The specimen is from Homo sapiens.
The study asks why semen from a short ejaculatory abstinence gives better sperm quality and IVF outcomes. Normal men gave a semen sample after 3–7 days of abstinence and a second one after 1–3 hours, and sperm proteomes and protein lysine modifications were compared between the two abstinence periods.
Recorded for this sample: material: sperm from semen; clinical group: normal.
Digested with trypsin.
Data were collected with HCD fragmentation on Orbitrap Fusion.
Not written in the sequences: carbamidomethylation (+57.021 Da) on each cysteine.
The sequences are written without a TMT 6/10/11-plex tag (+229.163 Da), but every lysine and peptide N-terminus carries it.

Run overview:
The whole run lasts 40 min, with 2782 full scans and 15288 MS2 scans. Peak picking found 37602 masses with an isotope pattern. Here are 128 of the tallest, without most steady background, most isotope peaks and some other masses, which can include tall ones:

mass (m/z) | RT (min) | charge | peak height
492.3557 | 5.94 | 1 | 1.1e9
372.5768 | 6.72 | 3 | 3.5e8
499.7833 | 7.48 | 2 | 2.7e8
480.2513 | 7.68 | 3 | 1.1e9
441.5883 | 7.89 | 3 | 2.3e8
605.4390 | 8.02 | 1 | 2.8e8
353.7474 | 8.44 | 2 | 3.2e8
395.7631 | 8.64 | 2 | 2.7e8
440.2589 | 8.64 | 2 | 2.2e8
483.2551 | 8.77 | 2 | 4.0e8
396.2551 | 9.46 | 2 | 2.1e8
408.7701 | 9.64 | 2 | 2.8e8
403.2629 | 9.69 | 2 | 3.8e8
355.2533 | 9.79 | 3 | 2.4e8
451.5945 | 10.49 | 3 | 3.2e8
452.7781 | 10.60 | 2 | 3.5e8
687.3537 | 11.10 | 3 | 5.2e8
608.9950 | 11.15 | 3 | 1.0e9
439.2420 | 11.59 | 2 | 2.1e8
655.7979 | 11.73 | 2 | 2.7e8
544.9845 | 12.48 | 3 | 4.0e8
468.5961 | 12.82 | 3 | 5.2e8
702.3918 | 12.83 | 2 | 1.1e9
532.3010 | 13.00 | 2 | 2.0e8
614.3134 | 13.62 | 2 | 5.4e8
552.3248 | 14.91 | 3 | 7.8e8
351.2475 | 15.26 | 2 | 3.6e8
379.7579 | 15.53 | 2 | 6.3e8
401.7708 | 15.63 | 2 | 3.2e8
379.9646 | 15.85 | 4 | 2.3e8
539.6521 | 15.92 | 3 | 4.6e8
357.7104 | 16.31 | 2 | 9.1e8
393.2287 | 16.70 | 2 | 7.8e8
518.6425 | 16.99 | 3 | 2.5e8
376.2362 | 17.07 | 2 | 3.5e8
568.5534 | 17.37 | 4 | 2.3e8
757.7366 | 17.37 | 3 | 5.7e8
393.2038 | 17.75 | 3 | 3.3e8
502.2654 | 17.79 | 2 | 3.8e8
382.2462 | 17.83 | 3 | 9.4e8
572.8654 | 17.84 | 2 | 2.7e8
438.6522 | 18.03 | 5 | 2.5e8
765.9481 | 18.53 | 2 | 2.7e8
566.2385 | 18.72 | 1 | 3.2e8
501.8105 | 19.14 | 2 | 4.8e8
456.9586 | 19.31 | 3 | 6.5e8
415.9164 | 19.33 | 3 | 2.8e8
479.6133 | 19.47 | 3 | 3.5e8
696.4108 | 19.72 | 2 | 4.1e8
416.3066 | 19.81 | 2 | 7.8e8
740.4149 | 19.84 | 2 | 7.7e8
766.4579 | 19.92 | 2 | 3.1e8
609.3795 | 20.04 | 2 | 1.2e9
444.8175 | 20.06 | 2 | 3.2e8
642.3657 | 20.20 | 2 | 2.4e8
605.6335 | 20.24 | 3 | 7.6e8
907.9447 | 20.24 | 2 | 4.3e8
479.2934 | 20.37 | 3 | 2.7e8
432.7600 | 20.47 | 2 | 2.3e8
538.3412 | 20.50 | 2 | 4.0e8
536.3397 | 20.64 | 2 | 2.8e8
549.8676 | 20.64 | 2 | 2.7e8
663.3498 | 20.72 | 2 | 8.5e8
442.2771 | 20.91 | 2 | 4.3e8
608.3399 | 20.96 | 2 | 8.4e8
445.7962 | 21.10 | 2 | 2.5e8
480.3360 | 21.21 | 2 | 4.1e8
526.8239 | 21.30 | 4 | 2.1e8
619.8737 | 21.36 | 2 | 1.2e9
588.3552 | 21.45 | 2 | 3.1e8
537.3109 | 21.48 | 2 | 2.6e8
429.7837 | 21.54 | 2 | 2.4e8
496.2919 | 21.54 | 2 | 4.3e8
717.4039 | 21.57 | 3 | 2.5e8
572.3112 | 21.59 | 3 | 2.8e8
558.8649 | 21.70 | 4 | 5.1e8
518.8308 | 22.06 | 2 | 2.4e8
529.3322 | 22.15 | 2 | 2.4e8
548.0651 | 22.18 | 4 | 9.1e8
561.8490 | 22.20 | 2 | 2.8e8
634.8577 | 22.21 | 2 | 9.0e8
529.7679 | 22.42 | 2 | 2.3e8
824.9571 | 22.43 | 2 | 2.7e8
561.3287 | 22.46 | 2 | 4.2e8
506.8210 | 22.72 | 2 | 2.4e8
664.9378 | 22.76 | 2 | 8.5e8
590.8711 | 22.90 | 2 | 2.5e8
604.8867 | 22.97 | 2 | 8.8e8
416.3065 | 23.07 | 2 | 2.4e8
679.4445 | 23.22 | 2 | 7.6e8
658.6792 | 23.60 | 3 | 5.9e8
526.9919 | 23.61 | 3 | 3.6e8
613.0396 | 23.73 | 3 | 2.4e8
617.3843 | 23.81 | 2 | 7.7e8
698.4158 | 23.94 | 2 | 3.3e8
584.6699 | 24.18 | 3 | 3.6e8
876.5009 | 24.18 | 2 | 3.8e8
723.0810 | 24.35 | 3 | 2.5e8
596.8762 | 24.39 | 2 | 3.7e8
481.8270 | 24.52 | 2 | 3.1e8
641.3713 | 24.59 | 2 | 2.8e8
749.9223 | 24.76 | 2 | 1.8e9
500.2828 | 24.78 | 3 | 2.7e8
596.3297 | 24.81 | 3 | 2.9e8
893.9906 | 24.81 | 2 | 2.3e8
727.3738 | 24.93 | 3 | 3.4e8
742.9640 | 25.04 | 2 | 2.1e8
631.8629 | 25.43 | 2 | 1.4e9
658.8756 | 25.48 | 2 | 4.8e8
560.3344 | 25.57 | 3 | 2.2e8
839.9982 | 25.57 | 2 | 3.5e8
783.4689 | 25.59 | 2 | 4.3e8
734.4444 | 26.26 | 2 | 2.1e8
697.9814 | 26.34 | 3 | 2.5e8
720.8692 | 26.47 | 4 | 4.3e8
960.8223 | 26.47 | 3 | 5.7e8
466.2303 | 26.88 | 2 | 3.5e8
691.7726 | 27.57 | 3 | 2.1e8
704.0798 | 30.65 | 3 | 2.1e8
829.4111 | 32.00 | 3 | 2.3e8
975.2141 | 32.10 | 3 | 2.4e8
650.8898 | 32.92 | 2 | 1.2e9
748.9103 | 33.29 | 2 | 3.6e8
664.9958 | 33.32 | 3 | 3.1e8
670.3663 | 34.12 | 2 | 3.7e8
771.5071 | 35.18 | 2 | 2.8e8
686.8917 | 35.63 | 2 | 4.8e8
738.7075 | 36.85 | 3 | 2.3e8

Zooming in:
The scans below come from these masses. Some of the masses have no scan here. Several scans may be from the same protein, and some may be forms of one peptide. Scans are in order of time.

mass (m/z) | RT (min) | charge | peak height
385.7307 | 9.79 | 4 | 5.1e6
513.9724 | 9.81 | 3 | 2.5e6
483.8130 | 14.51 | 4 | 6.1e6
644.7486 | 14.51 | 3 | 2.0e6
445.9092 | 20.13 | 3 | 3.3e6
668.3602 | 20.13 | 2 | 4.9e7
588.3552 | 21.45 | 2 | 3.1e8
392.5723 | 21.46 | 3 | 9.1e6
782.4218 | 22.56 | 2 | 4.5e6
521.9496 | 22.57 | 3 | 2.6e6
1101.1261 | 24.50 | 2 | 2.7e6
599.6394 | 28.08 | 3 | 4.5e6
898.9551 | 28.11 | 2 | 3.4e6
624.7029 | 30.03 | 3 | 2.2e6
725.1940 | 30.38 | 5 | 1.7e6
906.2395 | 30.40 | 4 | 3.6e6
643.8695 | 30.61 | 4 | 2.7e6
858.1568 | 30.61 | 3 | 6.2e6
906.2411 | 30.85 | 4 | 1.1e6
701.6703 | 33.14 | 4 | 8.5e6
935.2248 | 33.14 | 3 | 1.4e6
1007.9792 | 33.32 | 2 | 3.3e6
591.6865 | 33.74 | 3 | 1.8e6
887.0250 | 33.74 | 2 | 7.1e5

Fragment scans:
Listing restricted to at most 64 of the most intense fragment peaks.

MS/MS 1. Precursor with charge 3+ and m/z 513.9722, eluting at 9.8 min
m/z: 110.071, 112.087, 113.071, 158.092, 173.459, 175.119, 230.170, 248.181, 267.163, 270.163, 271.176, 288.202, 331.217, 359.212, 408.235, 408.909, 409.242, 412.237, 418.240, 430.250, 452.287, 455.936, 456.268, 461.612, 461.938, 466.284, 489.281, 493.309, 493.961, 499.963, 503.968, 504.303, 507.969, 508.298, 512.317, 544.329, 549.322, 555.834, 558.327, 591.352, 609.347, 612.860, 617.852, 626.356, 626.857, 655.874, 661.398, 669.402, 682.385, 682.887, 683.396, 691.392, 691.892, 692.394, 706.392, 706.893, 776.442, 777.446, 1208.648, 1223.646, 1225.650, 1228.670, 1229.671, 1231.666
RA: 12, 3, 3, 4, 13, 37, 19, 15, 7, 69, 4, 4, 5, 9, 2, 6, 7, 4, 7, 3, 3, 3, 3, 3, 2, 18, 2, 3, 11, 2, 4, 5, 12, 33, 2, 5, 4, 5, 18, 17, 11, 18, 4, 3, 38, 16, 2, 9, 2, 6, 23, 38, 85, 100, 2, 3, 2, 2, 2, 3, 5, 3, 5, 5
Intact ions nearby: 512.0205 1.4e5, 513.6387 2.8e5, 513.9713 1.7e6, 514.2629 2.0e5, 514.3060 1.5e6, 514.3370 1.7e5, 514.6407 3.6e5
Explained peaks: y(1) +R (175.12) | y(2) +L (288.20) | y(5) +PSH (609.35) | y(7)++ +GK (512.32) | y(8)++ +S (555.83) | y(9)++ +A (591.35) | b(1) +E (359.21) | b(2) +A (430.25) | b(5)++ +SGK (466.28) | b(7)++ +PS (558.33) | b(8)++ +H (626.86) | b(9)++ +L (683.40) | y(1)-NH3 (158.09) | y(2)-NH3 (271.18) | y(3)-NH3 (408.24) | b(2)-H2O (412.24) | b(7)-H2O++ (549.32) | b(8)-H2O++ (617.85) | a(1) (331.22) | precursor-H2O+++ (507.97) | precursor-NH3+++ (508.30) | imm. H (110.07) | imm. R-NH3 (112.09) | intact tag (230.17)
Peptide matches: {"EASGKPSHLR": 0.99}
Protein: Outer dynein arm-docking complex subunit 3 (ODAD3, A5D8V7)

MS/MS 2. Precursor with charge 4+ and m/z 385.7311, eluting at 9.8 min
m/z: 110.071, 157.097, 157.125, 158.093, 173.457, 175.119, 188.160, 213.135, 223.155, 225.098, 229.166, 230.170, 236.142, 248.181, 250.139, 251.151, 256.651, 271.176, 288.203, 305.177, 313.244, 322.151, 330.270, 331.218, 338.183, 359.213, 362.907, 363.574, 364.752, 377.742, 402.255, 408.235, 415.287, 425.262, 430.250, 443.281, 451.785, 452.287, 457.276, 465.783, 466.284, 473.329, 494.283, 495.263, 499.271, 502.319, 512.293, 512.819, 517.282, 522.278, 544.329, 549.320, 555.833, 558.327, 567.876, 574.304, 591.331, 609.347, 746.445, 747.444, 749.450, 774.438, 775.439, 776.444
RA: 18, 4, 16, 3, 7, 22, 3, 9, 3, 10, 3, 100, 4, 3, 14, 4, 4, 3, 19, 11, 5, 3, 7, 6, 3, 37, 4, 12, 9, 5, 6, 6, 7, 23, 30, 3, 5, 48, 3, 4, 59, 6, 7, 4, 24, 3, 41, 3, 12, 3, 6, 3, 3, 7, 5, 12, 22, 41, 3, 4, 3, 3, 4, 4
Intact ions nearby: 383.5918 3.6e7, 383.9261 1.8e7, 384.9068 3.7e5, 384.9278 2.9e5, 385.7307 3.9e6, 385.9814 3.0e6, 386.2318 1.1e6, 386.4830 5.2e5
The same neutral mass as scan 1, in a different charge state and at about the same time. Recurring here: that scan's b(1), b(2), b(5)++, b(7)++, y(1), y(2), y(5) and y(8)++.
Explained peaks: y(1) +R (175.12) | y(2) +L (288.20) | y(3) +H (425.26) | y(3)++ (213.14) | y(4) +S (512.29) | y(4)++ (256.65) | y(5) +P (609.35) | y(5)++ (305.18) | y(8)++ +SGK (555.83) | b(1) +E (359.21) | b(2) +A (430.25) | b(3) +S (517.28) | b(4) +G (574.30) | b(5)++ +K (466.28) | b(7)++ +PS (558.33) | y(1)-NH3 (158.09) | y(2)-NH3 (271.18) | y(3)-NH3 (408.24) | y(4)-H2O (494.28) | y(4)-NH3 (495.26) | y(5)-H2O (591.33) | b(3)-H2O (499.27) | b(5)-H2O++ (457.28) | b(7)-H2O++ (549.32) | a(1) (331.22) | a(2) (402.26) | int(HL-CO) (223.16) | int(SH) (225.10) | int(HL) (251.15) | int(PSH) (322.15) | int(SHL) (338.18) | int(GK) (415.29) | int(SGK) (502.32) | imm. H (110.07) | intact tag (230.17)
Peptide matches: {"EASGKPSHLR": 0.99}
Protein: Outer dynein arm-docking complex subunit 3 (ODAD3, A5D8V7)

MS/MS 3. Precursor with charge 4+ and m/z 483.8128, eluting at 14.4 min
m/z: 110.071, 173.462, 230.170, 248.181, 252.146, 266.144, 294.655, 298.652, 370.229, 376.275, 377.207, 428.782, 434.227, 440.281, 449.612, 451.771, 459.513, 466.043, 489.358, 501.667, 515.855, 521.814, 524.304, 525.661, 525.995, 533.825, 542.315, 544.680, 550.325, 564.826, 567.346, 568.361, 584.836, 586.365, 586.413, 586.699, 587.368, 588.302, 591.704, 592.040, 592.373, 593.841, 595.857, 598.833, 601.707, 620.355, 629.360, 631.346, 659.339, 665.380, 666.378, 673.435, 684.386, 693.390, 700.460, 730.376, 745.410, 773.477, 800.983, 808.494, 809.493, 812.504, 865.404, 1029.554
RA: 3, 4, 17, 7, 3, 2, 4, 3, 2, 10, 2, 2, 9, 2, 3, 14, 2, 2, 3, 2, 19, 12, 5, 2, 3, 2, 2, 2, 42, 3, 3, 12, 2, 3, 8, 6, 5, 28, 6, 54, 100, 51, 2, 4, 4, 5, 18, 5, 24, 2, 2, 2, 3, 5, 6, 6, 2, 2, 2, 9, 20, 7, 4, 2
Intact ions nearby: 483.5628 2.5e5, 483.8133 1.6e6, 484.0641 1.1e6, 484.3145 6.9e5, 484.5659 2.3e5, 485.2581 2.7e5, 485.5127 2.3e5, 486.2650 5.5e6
Explained peaks: y(1) +K (376.28) | y(2) +I (489.36) | y(3) +P (586.41) | y(5)++ +SK (515.86) | y(7)+++ +KD (501.67) | y(8)+++ +E (544.68) | b(4)++ (451.77) | b(6)+++ +SK (449.61) | intact tag (230.17)
Peptide matches: {"AEKDSKPIK": 0.90}
Protein: Threonine--tRNA ligase 1, cytoplasmic (TARS1, P26639)

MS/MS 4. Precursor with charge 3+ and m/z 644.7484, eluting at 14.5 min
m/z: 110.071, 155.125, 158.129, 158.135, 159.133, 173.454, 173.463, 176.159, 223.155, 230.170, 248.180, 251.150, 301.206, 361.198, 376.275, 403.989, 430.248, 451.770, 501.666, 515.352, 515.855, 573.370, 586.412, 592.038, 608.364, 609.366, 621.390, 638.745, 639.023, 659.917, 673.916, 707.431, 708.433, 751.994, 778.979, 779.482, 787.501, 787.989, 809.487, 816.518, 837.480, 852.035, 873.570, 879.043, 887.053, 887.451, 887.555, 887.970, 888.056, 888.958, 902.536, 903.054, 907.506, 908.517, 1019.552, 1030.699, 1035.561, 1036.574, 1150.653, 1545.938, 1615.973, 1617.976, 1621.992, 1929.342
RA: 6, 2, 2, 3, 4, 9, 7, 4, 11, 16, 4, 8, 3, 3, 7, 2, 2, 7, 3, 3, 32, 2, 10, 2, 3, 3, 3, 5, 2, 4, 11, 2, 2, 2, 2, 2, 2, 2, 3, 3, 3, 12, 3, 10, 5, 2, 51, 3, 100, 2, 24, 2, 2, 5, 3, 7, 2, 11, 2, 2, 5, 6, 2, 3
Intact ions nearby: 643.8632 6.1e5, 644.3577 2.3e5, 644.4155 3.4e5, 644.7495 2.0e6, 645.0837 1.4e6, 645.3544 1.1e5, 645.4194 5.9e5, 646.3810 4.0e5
The same neutral mass as scan 3, at another charge and at about the same time. Recurring here: that scan's b(4)++, y(1), y(3), y(5)++ and y(7)+++.
Explained peaks: y(1) +K (376.28) | y(3) +PI (586.41) | y(5) +SK (1030.70) | y(5)++ (515.86) | y(6)++ +D (573.37) | y(7)++ +K (751.99) | y(7)+++ (501.67) | y(8)++ +E (816.52) | b(1) +A (301.21) | b(2) +E (430.25) | b(3) +K (787.50) | b(4) +D (902.54) | b(4)++ (451.77) | b(6)++ +SK (673.92) | b(8)++ +PI (778.98) | precursor-H2O+++ (638.75) | intact tag (230.17) | b(8)++ iso1 (779.48)
Peptide matches: {"AEKDSKPIK": 0.99}
Protein: Threonine--tRNA ligase 1, cytoplasmic (TARS1, P26639)

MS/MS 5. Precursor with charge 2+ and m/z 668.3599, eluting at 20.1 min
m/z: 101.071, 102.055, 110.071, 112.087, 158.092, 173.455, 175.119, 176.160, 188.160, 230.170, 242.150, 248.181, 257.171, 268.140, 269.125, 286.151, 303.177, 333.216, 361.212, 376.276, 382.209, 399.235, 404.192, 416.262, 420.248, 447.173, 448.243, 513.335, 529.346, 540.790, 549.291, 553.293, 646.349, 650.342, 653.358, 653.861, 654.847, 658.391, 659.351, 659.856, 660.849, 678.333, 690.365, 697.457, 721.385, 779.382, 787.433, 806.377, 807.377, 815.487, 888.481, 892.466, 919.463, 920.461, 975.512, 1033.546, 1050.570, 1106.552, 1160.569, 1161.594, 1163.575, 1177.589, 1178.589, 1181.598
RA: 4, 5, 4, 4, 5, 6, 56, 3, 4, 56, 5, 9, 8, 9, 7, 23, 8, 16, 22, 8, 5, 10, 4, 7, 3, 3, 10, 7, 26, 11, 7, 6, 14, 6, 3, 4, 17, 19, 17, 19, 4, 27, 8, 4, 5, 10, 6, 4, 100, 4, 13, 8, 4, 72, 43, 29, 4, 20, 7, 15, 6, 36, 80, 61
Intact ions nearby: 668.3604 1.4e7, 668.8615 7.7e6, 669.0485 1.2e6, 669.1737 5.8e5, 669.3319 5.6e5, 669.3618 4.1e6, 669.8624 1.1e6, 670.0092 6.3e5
Explained peaks: y(1) +R (175.12) | y(2) +Q (303.18) | y(3) +I (416.26) | y(4) +I (529.35) | y(5) +E (658.39) | y(6) +E (787.43) | y(7) +T (888.48) | y(8) +S (975.51) | b(1) +M (361.21) | b(2) +S (448.24) | b(3) +T (549.29) | b(4) +E (678.33) | b(5) +E (807.38) | b(6) +I (920.46) | b(7) +I (1033.55) | b(8) +Q (1161.59) | y(1)-NH3 (158.09) | y(2)-NH3 (286.15) | y(3)-NH3 (399.24) | a(1) (333.22) | a(2) (420.25) | a(4) (650.34) | a(5) (779.38) | a(6) (892.47) | precursor-H2O++ (659.35) | int(IQ) (242.15) | int(STEE) (447.17) | imm. Q (101.07) | imm. E (102.06) | imm. R-NH3 (112.09) | intact tag (230.17) | precursor-H2O++ iso1 (659.86)
Peptide matches: {"MSTEEIIQR": 0.99}
Protein: 26S proteasome regulatory subunit 6A (PSMC3, P17980)

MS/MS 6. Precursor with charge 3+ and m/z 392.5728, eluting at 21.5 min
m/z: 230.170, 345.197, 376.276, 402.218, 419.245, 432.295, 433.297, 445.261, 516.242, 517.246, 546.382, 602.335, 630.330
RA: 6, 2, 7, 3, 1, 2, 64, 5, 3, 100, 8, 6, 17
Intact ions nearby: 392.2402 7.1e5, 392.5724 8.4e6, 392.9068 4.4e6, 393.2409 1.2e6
Explained peaks: y(1) +K (376.28) | y(2) +G (433.30) | y(3) +L (546.38) | b(1) +D (345.20) | b(2) +G (402.22) | b(3) +D (517.25) | b(4) +I (630.33) | a(4) (602.34) | intact tag (230.17)
Peptide matches: {"DGDILGK": 0.99}
Protein: 10 kDa heat shock protein, mitochondrial (HSPE1, P61604) (or a close relative)

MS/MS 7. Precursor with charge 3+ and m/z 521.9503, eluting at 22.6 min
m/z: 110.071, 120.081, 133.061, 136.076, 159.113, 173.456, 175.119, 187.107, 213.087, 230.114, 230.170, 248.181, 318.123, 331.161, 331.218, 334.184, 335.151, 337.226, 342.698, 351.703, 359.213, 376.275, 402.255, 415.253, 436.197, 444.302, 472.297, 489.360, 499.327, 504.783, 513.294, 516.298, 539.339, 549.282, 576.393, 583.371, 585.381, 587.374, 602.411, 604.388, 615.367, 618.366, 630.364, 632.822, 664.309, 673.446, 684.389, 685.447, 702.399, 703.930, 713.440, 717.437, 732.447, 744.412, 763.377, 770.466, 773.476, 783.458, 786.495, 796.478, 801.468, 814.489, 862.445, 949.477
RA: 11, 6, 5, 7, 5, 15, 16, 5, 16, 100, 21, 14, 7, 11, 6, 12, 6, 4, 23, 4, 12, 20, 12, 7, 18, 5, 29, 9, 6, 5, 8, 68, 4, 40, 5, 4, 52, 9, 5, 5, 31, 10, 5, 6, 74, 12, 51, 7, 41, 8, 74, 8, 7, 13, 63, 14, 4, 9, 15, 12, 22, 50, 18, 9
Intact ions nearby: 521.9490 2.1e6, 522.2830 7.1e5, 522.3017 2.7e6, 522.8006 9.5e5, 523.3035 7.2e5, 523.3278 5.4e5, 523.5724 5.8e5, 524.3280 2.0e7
Explained peaks: y(1) +R (175.12) | y(2) +C (335.15) | y(3) +T (436.20) | y(4) +L (549.28) | y(5) +D (664.31) | y(6) +V (763.38) | y(7) +V (862.45) | y(8) +S (949.48) | b(1) +T (331.22) | b(2) +A (402.26) | b(3) +N (516.30) | b(4) +V (615.37) | b(5) +S (702.40) | b(6) +V (801.47) | y(2)-NH3 (318.12) | b(5)-H2O (684.39) | b(6)-H2O (783.46) | a(4) (587.37) | a(6) (773.48) | int(VS-CO) (159.11) | int(VS) (187.11) | intact tag (230.17)
Peptide matches: {"TANVSVVDLTCR": 0.99}
Protein: Glyceraldehyde-3-phosphate dehydrogenase (GAPDH, P04406)

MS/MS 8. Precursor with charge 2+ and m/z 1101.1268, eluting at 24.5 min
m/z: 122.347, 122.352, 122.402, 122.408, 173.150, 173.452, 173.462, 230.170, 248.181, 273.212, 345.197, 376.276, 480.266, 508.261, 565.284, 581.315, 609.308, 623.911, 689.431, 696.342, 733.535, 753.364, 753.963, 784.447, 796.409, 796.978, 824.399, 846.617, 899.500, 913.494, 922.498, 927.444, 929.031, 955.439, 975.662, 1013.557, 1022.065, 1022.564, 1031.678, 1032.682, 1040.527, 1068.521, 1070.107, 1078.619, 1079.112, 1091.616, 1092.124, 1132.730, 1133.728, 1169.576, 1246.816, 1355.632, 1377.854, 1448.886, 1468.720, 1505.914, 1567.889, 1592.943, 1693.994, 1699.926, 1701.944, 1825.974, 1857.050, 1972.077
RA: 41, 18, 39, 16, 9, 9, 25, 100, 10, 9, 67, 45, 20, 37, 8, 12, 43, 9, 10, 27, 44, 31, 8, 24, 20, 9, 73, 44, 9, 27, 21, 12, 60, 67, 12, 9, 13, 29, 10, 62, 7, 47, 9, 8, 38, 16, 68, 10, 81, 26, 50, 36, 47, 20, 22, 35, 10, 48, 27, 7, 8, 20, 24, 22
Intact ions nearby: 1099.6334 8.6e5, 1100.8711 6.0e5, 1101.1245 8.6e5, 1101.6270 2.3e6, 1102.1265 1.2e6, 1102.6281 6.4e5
Explained peaks: y(1) +K (376.28) | y(2) +K (733.54) | y(3) +L (846.62) | y(4) +E (975.66) | y(5) +G (1032.68) | y(6) +T (1133.73) | y(7) +L (1246.82) | y(7)++ (623.91) | y(8) +M (1377.85) | y(8)++ (689.43) | y(9) +A (1448.89) | y(10) +G (1505.91) | y(11) +S (1592.94) | y(11)++ (796.98) | y(12) +T (1693.99) | y(13) +Y (1857.05) | y(13)++ (929.03) | b(1) +D (345.20) | b(2) +Y (508.26) | b(3) +T (609.31) | b(4) +S (696.34) | b(5) +G (753.36) | b(6) +A (824.40) | b(7) +M (955.44) | b(8) +L (1068.52) | b(9) +T (1169.58) | b(11) +GE (1355.63) | b(12) +L (1468.72) | b(13) +K (1825.97) | b(13)++ (913.49) | a(2) (480.27) | a(3) (581.32) | a(6) (796.41) | a(7) (927.44) | a(8) (1040.53) | precursor-H2O++ (1092.12) | intact tag (230.17)
Peptide matches: {"DYTSGAMLTGELKK": 0.99}
Protein: Tryptophan--tRNA ligase, cytoplasmic (WARS1, P23381)

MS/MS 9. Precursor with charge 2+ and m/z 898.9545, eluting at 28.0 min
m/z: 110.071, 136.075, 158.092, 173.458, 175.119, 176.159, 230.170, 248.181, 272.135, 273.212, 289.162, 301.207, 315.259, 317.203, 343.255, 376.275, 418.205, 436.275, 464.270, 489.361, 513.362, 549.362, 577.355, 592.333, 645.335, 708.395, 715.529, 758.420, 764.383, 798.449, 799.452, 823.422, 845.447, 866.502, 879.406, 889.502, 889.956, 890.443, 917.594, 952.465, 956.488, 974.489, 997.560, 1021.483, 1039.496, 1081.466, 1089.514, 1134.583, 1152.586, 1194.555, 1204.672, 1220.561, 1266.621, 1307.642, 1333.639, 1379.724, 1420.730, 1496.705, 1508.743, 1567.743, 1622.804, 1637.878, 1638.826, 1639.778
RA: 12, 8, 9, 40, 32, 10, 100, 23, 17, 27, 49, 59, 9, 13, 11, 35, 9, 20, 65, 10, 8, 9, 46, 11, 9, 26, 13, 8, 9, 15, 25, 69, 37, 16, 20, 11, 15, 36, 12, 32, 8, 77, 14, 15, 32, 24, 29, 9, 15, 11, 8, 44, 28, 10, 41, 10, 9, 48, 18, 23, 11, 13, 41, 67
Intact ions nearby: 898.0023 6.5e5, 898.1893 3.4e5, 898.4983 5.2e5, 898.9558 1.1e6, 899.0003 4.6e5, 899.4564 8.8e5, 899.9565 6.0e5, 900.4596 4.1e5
Explained peaks: y(1) +R (175.12) | y(2) +N (289.16) | y(3) +E (418.21) | y(5) +NL (645.34) | y(6) +L (758.42) | y(7) +S (845.45) | y(8) +E (974.49) | y(9) +D (1089.51) | y(10) +M (1220.56) | y(11) +L (1333.64) | y(12) +Y (1496.71) | b(1) +A (301.21) | b(2) +Y (464.27) | b(3) +L (577.36) | b(4) +M (708.40) | b(5) +D (823.42) | b(6) +E (952.47) | b(7) +S (1039.50) | b(8) +L (1152.59) | b(9) +N (1266.62) | b(11) +LE (1508.74) | b(12) +N (1622.80) | y(1)-NH3 (158.09) | y(2)-NH3 (272.14) | y(8)-H2O (956.49) | b(7)-H2O (1021.48) | a(1) (273.21) | a(2) (436.28) | a(3) (549.36) | precursor-H2O++ (889.96) | precursor-NH3++ (890.44) | imm. Y (136.08) | intact tag (230.17)
Peptide matches: {"AYLMDESLNLENR": 0.99}
Protein: Outer dynein arm-docking complex subunit 3 (ODAD3, A5D8V7)

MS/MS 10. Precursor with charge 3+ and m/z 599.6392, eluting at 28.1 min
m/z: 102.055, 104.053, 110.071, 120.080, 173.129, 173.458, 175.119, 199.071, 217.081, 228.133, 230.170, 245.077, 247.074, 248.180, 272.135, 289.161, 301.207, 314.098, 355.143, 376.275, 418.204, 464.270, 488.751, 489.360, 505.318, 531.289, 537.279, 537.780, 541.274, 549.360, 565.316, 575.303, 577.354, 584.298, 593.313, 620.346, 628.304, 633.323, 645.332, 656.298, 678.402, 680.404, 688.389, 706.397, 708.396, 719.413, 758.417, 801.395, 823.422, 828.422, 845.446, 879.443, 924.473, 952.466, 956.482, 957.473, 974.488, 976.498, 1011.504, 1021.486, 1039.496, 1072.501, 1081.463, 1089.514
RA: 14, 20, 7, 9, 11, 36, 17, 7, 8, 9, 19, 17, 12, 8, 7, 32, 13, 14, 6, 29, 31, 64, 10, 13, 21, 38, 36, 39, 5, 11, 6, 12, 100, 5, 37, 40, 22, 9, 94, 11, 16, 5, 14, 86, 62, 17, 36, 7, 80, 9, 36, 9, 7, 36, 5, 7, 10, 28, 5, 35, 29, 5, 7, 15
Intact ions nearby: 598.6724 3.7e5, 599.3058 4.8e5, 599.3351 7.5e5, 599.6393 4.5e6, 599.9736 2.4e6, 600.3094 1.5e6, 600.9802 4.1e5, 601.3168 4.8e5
The same neutral mass as scan 9, in a different charge state and at about the same time. Recurring here: that scan's y(1), y(2), y(3), y(5), y(6), y(7), y(8) and y(9).
Explained peaks: y(1) +R (175.12) | y(2) +N (289.16) | y(3) +E (418.20) | y(4) +L (531.29) | y(5) +N (645.33) | y(6) +L (758.42) | y(7) +S (845.45) | y(8) +E (974.49) | y(9) +D (1089.51) | b(1) +A (301.21) | b(2) +Y (464.27) | b(3) +L (577.35) | b(4) +M (708.40) | b(5) +D (823.42) | b(6) +E (952.47) | b(7) +S (1039.50) | y(2)-NH3 (272.14) | y(5)-NH3 (628.30) | y(7)-NH3 (828.42) | y(8)-H2O (956.48) | b(7)-H2O (1021.49) | a(3) (549.36) | a(4) (680.40) | a(6) (924.47) | a(7) (1011.50) | int(ES-H2O) (199.07) | int(ES) (217.08) | int(LN) (228.13) | int(DE) (245.08) | int(MD) (247.07) | imm. E (102.06) | imm. M (104.05) | intact tag (230.17)
Peptide matches: {"AYLMDESLNLENR": 0.99}
Protein: Outer dynein arm-docking complex subunit 3 (ODAD3, A5D8V7)

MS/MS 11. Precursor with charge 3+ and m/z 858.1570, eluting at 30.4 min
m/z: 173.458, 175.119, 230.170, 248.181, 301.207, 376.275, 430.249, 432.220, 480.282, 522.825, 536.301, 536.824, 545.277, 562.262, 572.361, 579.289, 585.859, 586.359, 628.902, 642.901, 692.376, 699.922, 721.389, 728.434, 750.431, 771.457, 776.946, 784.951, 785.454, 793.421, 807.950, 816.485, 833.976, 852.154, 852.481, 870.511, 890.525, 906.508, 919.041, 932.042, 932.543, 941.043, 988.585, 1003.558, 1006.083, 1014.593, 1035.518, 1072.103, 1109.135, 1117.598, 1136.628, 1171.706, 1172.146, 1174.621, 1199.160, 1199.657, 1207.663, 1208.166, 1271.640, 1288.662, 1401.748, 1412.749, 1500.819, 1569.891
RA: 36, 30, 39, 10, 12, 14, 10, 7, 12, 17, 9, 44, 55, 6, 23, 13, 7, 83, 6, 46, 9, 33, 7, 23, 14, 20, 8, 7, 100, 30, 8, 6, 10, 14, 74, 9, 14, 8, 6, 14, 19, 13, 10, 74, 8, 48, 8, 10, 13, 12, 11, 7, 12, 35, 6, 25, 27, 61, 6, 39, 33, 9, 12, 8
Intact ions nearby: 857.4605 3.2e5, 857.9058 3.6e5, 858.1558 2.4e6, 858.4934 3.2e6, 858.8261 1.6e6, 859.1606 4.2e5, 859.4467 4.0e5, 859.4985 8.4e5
Explained peaks: y(1) +R (175.12) | y(3) +QE (432.22) | y(4) +F (579.29) | y(5) +I (692.38) | y(6) +T (793.42) | y(7) +I (906.51) | y(8) +P (1003.56) | y(9) +N (1117.60) | y(10) +G (1174.62) | y(11) +N (1288.66) | y(12) +I (1401.75) | y(13) +V (1500.82) | y(16)++ +GKL (1014.59) | y(17)++ +N(+0.98) (1072.10) | y(18)++ +E (1136.63) | b(1) +A (301.21) | b(2) +E (430.25) | b(3) +N(+0.98) (545.28) | b(5)++ +GK (480.28) | b(6)++ +L (536.82) | b(7) +V (1171.71) | b(7)++ (586.36) | b(8)++ +I (642.90) | b(9)++ +N (699.92) | b(10)++ +G (728.43) | b(11) +N (1569.89) | b(11)++ (785.45) | b(12)++ +P (833.98) | b(13)++ +I (890.53) | b(14)++ +T (941.04) | y(4)-NH3 (562.26) | y(11)-NH3 (1271.64) | y(16)-NH3++ (1006.08) | b(11)-NH3++ (776.95) | b(14)-H2O++ (932.04) | b(15)-H2O++ (988.59) | precursor-H2O+++ (852.15) | precursor-NH3+++ (852.48) | intact tag (230.17) | b(14)-H2O++ iso1 (932.54)
Peptide matches: {"AEN(+0.98)GKLVINGNPITIFQER": 0.99}
Protein: Glyceraldehyde-3-phosphate dehydrogenase (GAPDH, P04406)

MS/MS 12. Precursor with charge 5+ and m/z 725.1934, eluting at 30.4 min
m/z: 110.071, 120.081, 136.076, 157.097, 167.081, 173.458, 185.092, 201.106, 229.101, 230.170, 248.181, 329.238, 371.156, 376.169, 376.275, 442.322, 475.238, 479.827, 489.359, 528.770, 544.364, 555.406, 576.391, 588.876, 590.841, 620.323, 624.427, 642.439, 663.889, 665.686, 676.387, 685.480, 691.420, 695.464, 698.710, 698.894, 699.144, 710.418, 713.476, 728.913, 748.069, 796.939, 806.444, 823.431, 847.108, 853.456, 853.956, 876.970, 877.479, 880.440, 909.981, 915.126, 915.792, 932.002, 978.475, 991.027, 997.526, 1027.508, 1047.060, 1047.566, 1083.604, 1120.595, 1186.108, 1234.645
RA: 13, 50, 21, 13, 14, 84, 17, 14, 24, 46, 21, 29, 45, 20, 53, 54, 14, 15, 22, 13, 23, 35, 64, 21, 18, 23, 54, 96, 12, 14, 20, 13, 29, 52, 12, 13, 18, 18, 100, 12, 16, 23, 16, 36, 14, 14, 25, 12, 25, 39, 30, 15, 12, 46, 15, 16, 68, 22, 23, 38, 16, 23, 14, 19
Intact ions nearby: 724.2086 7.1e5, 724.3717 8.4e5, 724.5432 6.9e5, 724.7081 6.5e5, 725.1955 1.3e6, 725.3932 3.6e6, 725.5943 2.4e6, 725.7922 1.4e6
Explained peaks: y(1) +K (376.28) | y(2) +L (489.36) | y(3) +S (576.39) | y(4) +N(+0.98) (691.42) | y(5) +D (806.44) | y(7)++ +KY (663.89) | y(9)++ +HE (796.94) | y(10)++ +N (853.96) | y(12)++ +GV (932.00) | y(13)++ +M (997.53) | y(14)++ +V (1047.06) | y(15)++ +F (1120.60) | y(16)++ +M (1186.11) | y(17)++ +P (1234.65) | y(17)+++ (823.43) | y(18)+++ +A (847.11) | b(1) +V (329.24) | b(2) +I (442.32) | b(3) +I (555.41) | b(4) +S (642.44) | b(5) +A (713.48) | b(4)-H2O (624.43) | b(5)-H2O (695.46) | a(5) (685.48) | int(GV) (157.10) | int(PS-H2O) (167.08) | int(PS) (185.09) | int(PM-CO) (201.11) | int(PM) (229.10) | int(PSAD) (371.16) | int(PMF) (376.17) | int(PMFV) (475.24) | imm. H (110.07) | imm. F (120.08) | imm. Y (136.08) | intact tag (230.17) | y(14)++ iso1 (1047.57)
Peptide matches: {"VIISAPSADAPMFVMGVNHEKYDN(+0.98)SLK": 0.99}
Protein: Glyceraldehyde-3-phosphate dehydrogenase (GAPDH, P04406)

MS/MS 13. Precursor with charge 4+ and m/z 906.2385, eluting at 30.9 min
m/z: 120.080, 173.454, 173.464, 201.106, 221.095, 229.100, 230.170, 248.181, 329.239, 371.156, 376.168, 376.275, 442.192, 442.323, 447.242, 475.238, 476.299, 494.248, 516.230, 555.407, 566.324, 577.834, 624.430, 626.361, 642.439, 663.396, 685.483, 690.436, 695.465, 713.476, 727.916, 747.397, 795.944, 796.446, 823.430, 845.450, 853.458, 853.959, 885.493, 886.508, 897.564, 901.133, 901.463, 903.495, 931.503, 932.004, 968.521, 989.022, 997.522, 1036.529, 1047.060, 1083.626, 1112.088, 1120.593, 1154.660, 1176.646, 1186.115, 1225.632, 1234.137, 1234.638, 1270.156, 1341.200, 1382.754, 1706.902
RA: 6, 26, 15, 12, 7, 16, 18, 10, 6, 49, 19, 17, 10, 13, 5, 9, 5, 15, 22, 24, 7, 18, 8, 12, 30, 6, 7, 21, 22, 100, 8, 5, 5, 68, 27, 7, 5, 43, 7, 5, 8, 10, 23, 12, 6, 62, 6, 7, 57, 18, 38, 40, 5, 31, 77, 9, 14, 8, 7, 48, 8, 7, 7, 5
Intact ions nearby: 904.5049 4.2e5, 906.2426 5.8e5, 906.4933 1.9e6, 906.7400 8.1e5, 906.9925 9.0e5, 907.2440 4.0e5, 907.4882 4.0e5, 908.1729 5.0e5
Same neutral mass as scan 12, at another charge and at about the same time. A modification may sit on another residue here, which would move the fragments between the two sites. Recurring here: that scan's y(10)++, y(12)++, y(13)++, y(14)++, y(15)++, y(16)++, y(17)++ and y(17)+++.
Explained peaks: y(1) +K (376.28) | y(4) +NSL (690.44) | y(6) +YD (968.52) | y(7)++ +K (663.40) | y(8)++ +E (727.92) | y(9)++ +H (796.45) | y(10) +N(+0.98) (1706.90) | y(10)++ (853.96) | y(11)++ +V (903.50) | y(12)++ +G (932.00) | y(13)++ +M (997.52) | y(14)++ +V (1047.06) | y(15)++ +F (1120.59) | y(15)+++ (747.40) | y(16)++ +M (1186.12) | y(17)++ +P (1234.64) | y(17)+++ (823.43) | y(18)++ +A (1270.16) | b(1) +V (329.24) | b(2) +I (442.32) | b(3) +I (555.41) | b(4) +S (642.44) | b(5) +A (713.48) | b(7) +PS (897.56) | b(9) +AD (1083.63) | b(10) +A (1154.66) | b(12) +PM (1382.75) | y(10)-NH3++ (845.45) | y(15)-NH3++ (1112.09) | y(17)-H2O++ (1225.63) | b(4)-H2O (624.43) | b(5)-H2O (695.47) | a(5) (685.48) | int(PM-CO) (201.11) | int(PM) (229.10) | int(PSAD) (371.16) | int(PMF) (376.17) | int(PSADA) (442.19) | int(PMFV) (475.24) | imm. F (120.08) | intact tag (230.17)
Peptide matches: {"VIISAPSADAPMFVMGVN(+0.98)HEKYDNSLK": 0.99}
Protein: Glyceraldehyde-3-phosphate dehydrogenase (GAPDH, P04406)

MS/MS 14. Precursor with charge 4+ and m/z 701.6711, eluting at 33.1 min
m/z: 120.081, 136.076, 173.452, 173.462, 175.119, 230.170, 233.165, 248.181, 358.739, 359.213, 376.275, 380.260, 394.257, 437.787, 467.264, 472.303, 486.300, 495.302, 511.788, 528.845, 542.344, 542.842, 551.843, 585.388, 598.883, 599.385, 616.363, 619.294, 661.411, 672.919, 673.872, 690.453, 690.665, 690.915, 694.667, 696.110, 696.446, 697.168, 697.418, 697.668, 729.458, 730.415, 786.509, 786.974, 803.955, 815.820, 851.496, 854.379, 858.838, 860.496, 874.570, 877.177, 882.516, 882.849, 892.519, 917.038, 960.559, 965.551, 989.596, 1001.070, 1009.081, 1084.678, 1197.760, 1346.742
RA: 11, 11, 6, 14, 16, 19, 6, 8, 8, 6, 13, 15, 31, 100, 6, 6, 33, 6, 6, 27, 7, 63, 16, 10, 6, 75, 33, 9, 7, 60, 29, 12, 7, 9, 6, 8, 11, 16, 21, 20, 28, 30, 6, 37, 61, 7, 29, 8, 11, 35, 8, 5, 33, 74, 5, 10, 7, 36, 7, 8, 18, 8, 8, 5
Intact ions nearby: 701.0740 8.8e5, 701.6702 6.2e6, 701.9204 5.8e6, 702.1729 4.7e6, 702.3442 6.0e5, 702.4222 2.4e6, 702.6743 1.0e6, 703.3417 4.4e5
Explained peaks: y(1) +R (175.12) | y(4) +GTK (690.45) | y(6) +AI (874.57) | y(6)++ (437.79) | y(7) +D (989.60) | y(7)++ (495.30) | y(8)++ +L (551.84) | y(9)++ +E (616.36) | y(10) +D (1346.74) | y(10)++ (673.87) | y(11)++ +I (730.42) | y(12)++ +F (803.96) | y(13)++ +I (860.50) | y(14)++ +I (917.04) | y(15)++ +S (960.56) | y(16)++ +P (1009.08) | y(18)+++ +KA (815.82) | b(1) +E (359.21) | b(2)++ +K (358.74) | b(3)++ +A (394.26) | b(5)++ +PS (486.30) | b(6) +I (1084.68) | b(6)++ (542.84) | b(7) +I (1197.76) | b(7)++ (599.39) | b(8)++ +F (672.92) | b(9)++ +I (729.46) | b(10)++ +D (786.97) | b(11)++ +E (851.50) | b(13)++ +LD (965.55) | b(14)++ +A (1001.07) | y(5)-NH3 (786.51) | precursor-H2O++++ (697.17) | precursor-NH3++++ (697.42) | imm. F (120.08) | intact tag (230.17) | precursor-NH3++++ iso1 (697.67)
Peptide matches: {"EKAPSIIFIDELDAIGTKR": 0.99}
Protein: 26S proteasome regulatory subunit 6A (PSMC3, P17980)

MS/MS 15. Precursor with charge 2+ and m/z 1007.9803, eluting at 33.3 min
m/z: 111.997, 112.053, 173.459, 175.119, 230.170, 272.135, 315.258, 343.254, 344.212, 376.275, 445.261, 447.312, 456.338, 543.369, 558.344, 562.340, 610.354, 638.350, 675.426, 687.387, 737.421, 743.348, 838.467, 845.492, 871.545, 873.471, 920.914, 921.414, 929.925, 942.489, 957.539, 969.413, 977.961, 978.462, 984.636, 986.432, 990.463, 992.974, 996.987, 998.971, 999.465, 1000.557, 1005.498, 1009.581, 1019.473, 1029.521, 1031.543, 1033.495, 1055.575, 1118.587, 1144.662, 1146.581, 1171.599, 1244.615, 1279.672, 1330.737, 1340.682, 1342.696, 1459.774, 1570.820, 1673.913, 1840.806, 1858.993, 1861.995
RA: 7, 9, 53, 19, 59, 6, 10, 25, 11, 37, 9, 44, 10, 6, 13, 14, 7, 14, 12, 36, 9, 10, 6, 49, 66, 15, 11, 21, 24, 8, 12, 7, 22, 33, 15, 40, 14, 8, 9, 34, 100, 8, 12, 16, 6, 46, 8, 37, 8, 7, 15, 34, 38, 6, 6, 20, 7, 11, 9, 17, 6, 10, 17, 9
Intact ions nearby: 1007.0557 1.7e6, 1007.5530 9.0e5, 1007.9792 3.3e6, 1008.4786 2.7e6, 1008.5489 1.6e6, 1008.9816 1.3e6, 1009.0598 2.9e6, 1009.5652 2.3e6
Explained peaks: y(1) +R (175.12) | y(6) (743.35) | y(8) +NE (986.43) | b(1) +L (343.25) | b(2) +I (456.34) | b(3) +S (543.37) | b(6) +WYD(+21.98) (1029.52) | y(2)-NH3 (272.14) | y(8)-NH3 (969.41) | a(1) (315.26) | precursor-H2O++ (998.97) | precursor-NH3++ (999.47) | intact tag (230.17)
Peptide matches: {"LISWYDNEFGYSNR plus a sodium ion in place of a proton (+21.982 Da), site not determined": 0.40, "something else": 0.60}
Protein: Glyceraldehyde-3-phosphate dehydrogenase (GAPDH, P04406), if the peptide is right

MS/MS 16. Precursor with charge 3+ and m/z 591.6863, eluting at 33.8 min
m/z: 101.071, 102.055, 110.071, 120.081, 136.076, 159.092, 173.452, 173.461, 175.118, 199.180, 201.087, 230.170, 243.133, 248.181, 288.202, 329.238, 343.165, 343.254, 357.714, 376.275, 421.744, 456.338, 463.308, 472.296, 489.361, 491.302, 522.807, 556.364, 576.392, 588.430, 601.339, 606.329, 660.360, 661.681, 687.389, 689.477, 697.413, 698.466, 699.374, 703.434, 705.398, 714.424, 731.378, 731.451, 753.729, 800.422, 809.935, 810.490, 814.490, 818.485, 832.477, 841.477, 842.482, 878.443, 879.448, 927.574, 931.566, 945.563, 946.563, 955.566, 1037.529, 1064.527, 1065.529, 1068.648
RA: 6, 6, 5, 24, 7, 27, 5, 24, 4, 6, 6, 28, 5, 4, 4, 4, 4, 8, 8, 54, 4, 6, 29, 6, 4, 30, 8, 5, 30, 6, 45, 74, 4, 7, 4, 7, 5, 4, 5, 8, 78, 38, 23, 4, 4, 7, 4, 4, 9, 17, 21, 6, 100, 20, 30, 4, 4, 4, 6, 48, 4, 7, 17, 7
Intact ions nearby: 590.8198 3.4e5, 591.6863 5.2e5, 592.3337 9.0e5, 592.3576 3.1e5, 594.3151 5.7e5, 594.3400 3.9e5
Explained peaks: y(1) +K (376.28) | y(2) +D (491.30) | y(3) +N(+0.98) (606.33) | y(4) +V (705.40) | y(5) +I (818.49) | y(6) +L (931.57) | b(1) +I (343.25) | b(2) +E (472.30) | b(3) +E (601.34) | b(4) +L (714.42) | b(5) +Q (842.48) | b(6) +L (955.57) | b(7) +I (1068.65) | y(4)-H2O (687.39) | a(5) (814.49) | a(6) (927.57) | int(EL) (243.13) | imm. Q (101.07) | imm. E (102.06) | intact tag (230.17)
Peptide matches: {"IEELQLIVN(+0.98)DK": 0.99}
Protein: 26S proteasome regulatory subunit 8 (PSMC5, P62195)

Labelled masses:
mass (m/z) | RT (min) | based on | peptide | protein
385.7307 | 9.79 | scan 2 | EASGKPSHLR | ODAD3
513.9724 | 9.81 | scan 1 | EASGKPSHLR | ODAD3
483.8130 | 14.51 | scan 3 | AEKDSKPIK | TARS1
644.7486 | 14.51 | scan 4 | AEKDSKPIK | TARS1
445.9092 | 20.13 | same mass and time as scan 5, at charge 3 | MSTEEIIQR | PSMC3
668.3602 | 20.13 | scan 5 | MSTEEIIQR | PSMC3
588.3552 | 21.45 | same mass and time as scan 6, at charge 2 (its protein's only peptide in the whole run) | DGDILGK | HSPE1 (or a close relative) (rests on one peptide)
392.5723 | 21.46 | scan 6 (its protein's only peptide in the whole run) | DGDILGK | HSPE1 (or a close relative) (rests on one peptide)
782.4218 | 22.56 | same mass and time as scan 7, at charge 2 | TANVSVVDLTCR | GAPDH
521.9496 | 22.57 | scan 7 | TANVSVVDLTCR | GAPDH
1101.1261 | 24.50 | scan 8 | DYTSGAMLTGELKK | WARS1
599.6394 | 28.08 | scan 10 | AYLMDESLNLENR | ODAD3
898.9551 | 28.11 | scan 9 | AYLMDESLNLENR | ODAD3
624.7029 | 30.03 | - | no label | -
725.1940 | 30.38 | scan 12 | VIISAPSADAPMFVMGVNHEKYDN(+0.98)SLK | GAPDH
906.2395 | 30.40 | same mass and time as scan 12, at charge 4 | VIISAPSADAPMFVMGVNHEKYDN(+0.98)SLK | GAPDH
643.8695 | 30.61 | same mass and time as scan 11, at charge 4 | AEN(+0.98)GKLVINGNPITIFQER | GAPDH
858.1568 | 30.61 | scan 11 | AEN(+0.98)GKLVINGNPITIFQER | GAPDH
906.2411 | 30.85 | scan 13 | VIISAPSADAPMFVMGVN(+0.98)HEKYDNSLK | GAPDH
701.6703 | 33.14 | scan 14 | EKAPSIIFIDELDAIGTKR | PSMC3
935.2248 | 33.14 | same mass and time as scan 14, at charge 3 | EKAPSIIFIDELDAIGTKR | PSMC3
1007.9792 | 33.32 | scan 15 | LISWYDNEFGYSNR plus a sodium ion in place of a proton (+21.982 Da), site not determined (only a guess) | GAPDH, if the peptide is right
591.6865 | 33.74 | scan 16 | IEELQLIVN(+0.98)DK | PSMC5
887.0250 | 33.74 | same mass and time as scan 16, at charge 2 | IEELQLIVN(+0.98)DK | PSMC5

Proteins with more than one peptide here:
- Scans 1, 2, 9 and 10: 2 peptides of Outer dynein arm-docking complex subunit 3 (ODAD3, A5D8V7). These scans cover residues 31-40 and 235-247 of its 595 residues.
- Scans 5 and 14: 2 peptides of 26S proteasome regulatory subunit 6A (PSMC3, P17980). These scans cover residues 36-44 and 277-295 of its 439 residues.
- Scans 7, 11, 12 and 13: 3 peptides of Glyceraldehyde-3-phosphate dehydrogenase (GAPDH, P04406). These scans cover residues 62-80, 119-145 and 237-248 of its 335 residues. Scan 15 may belong here too.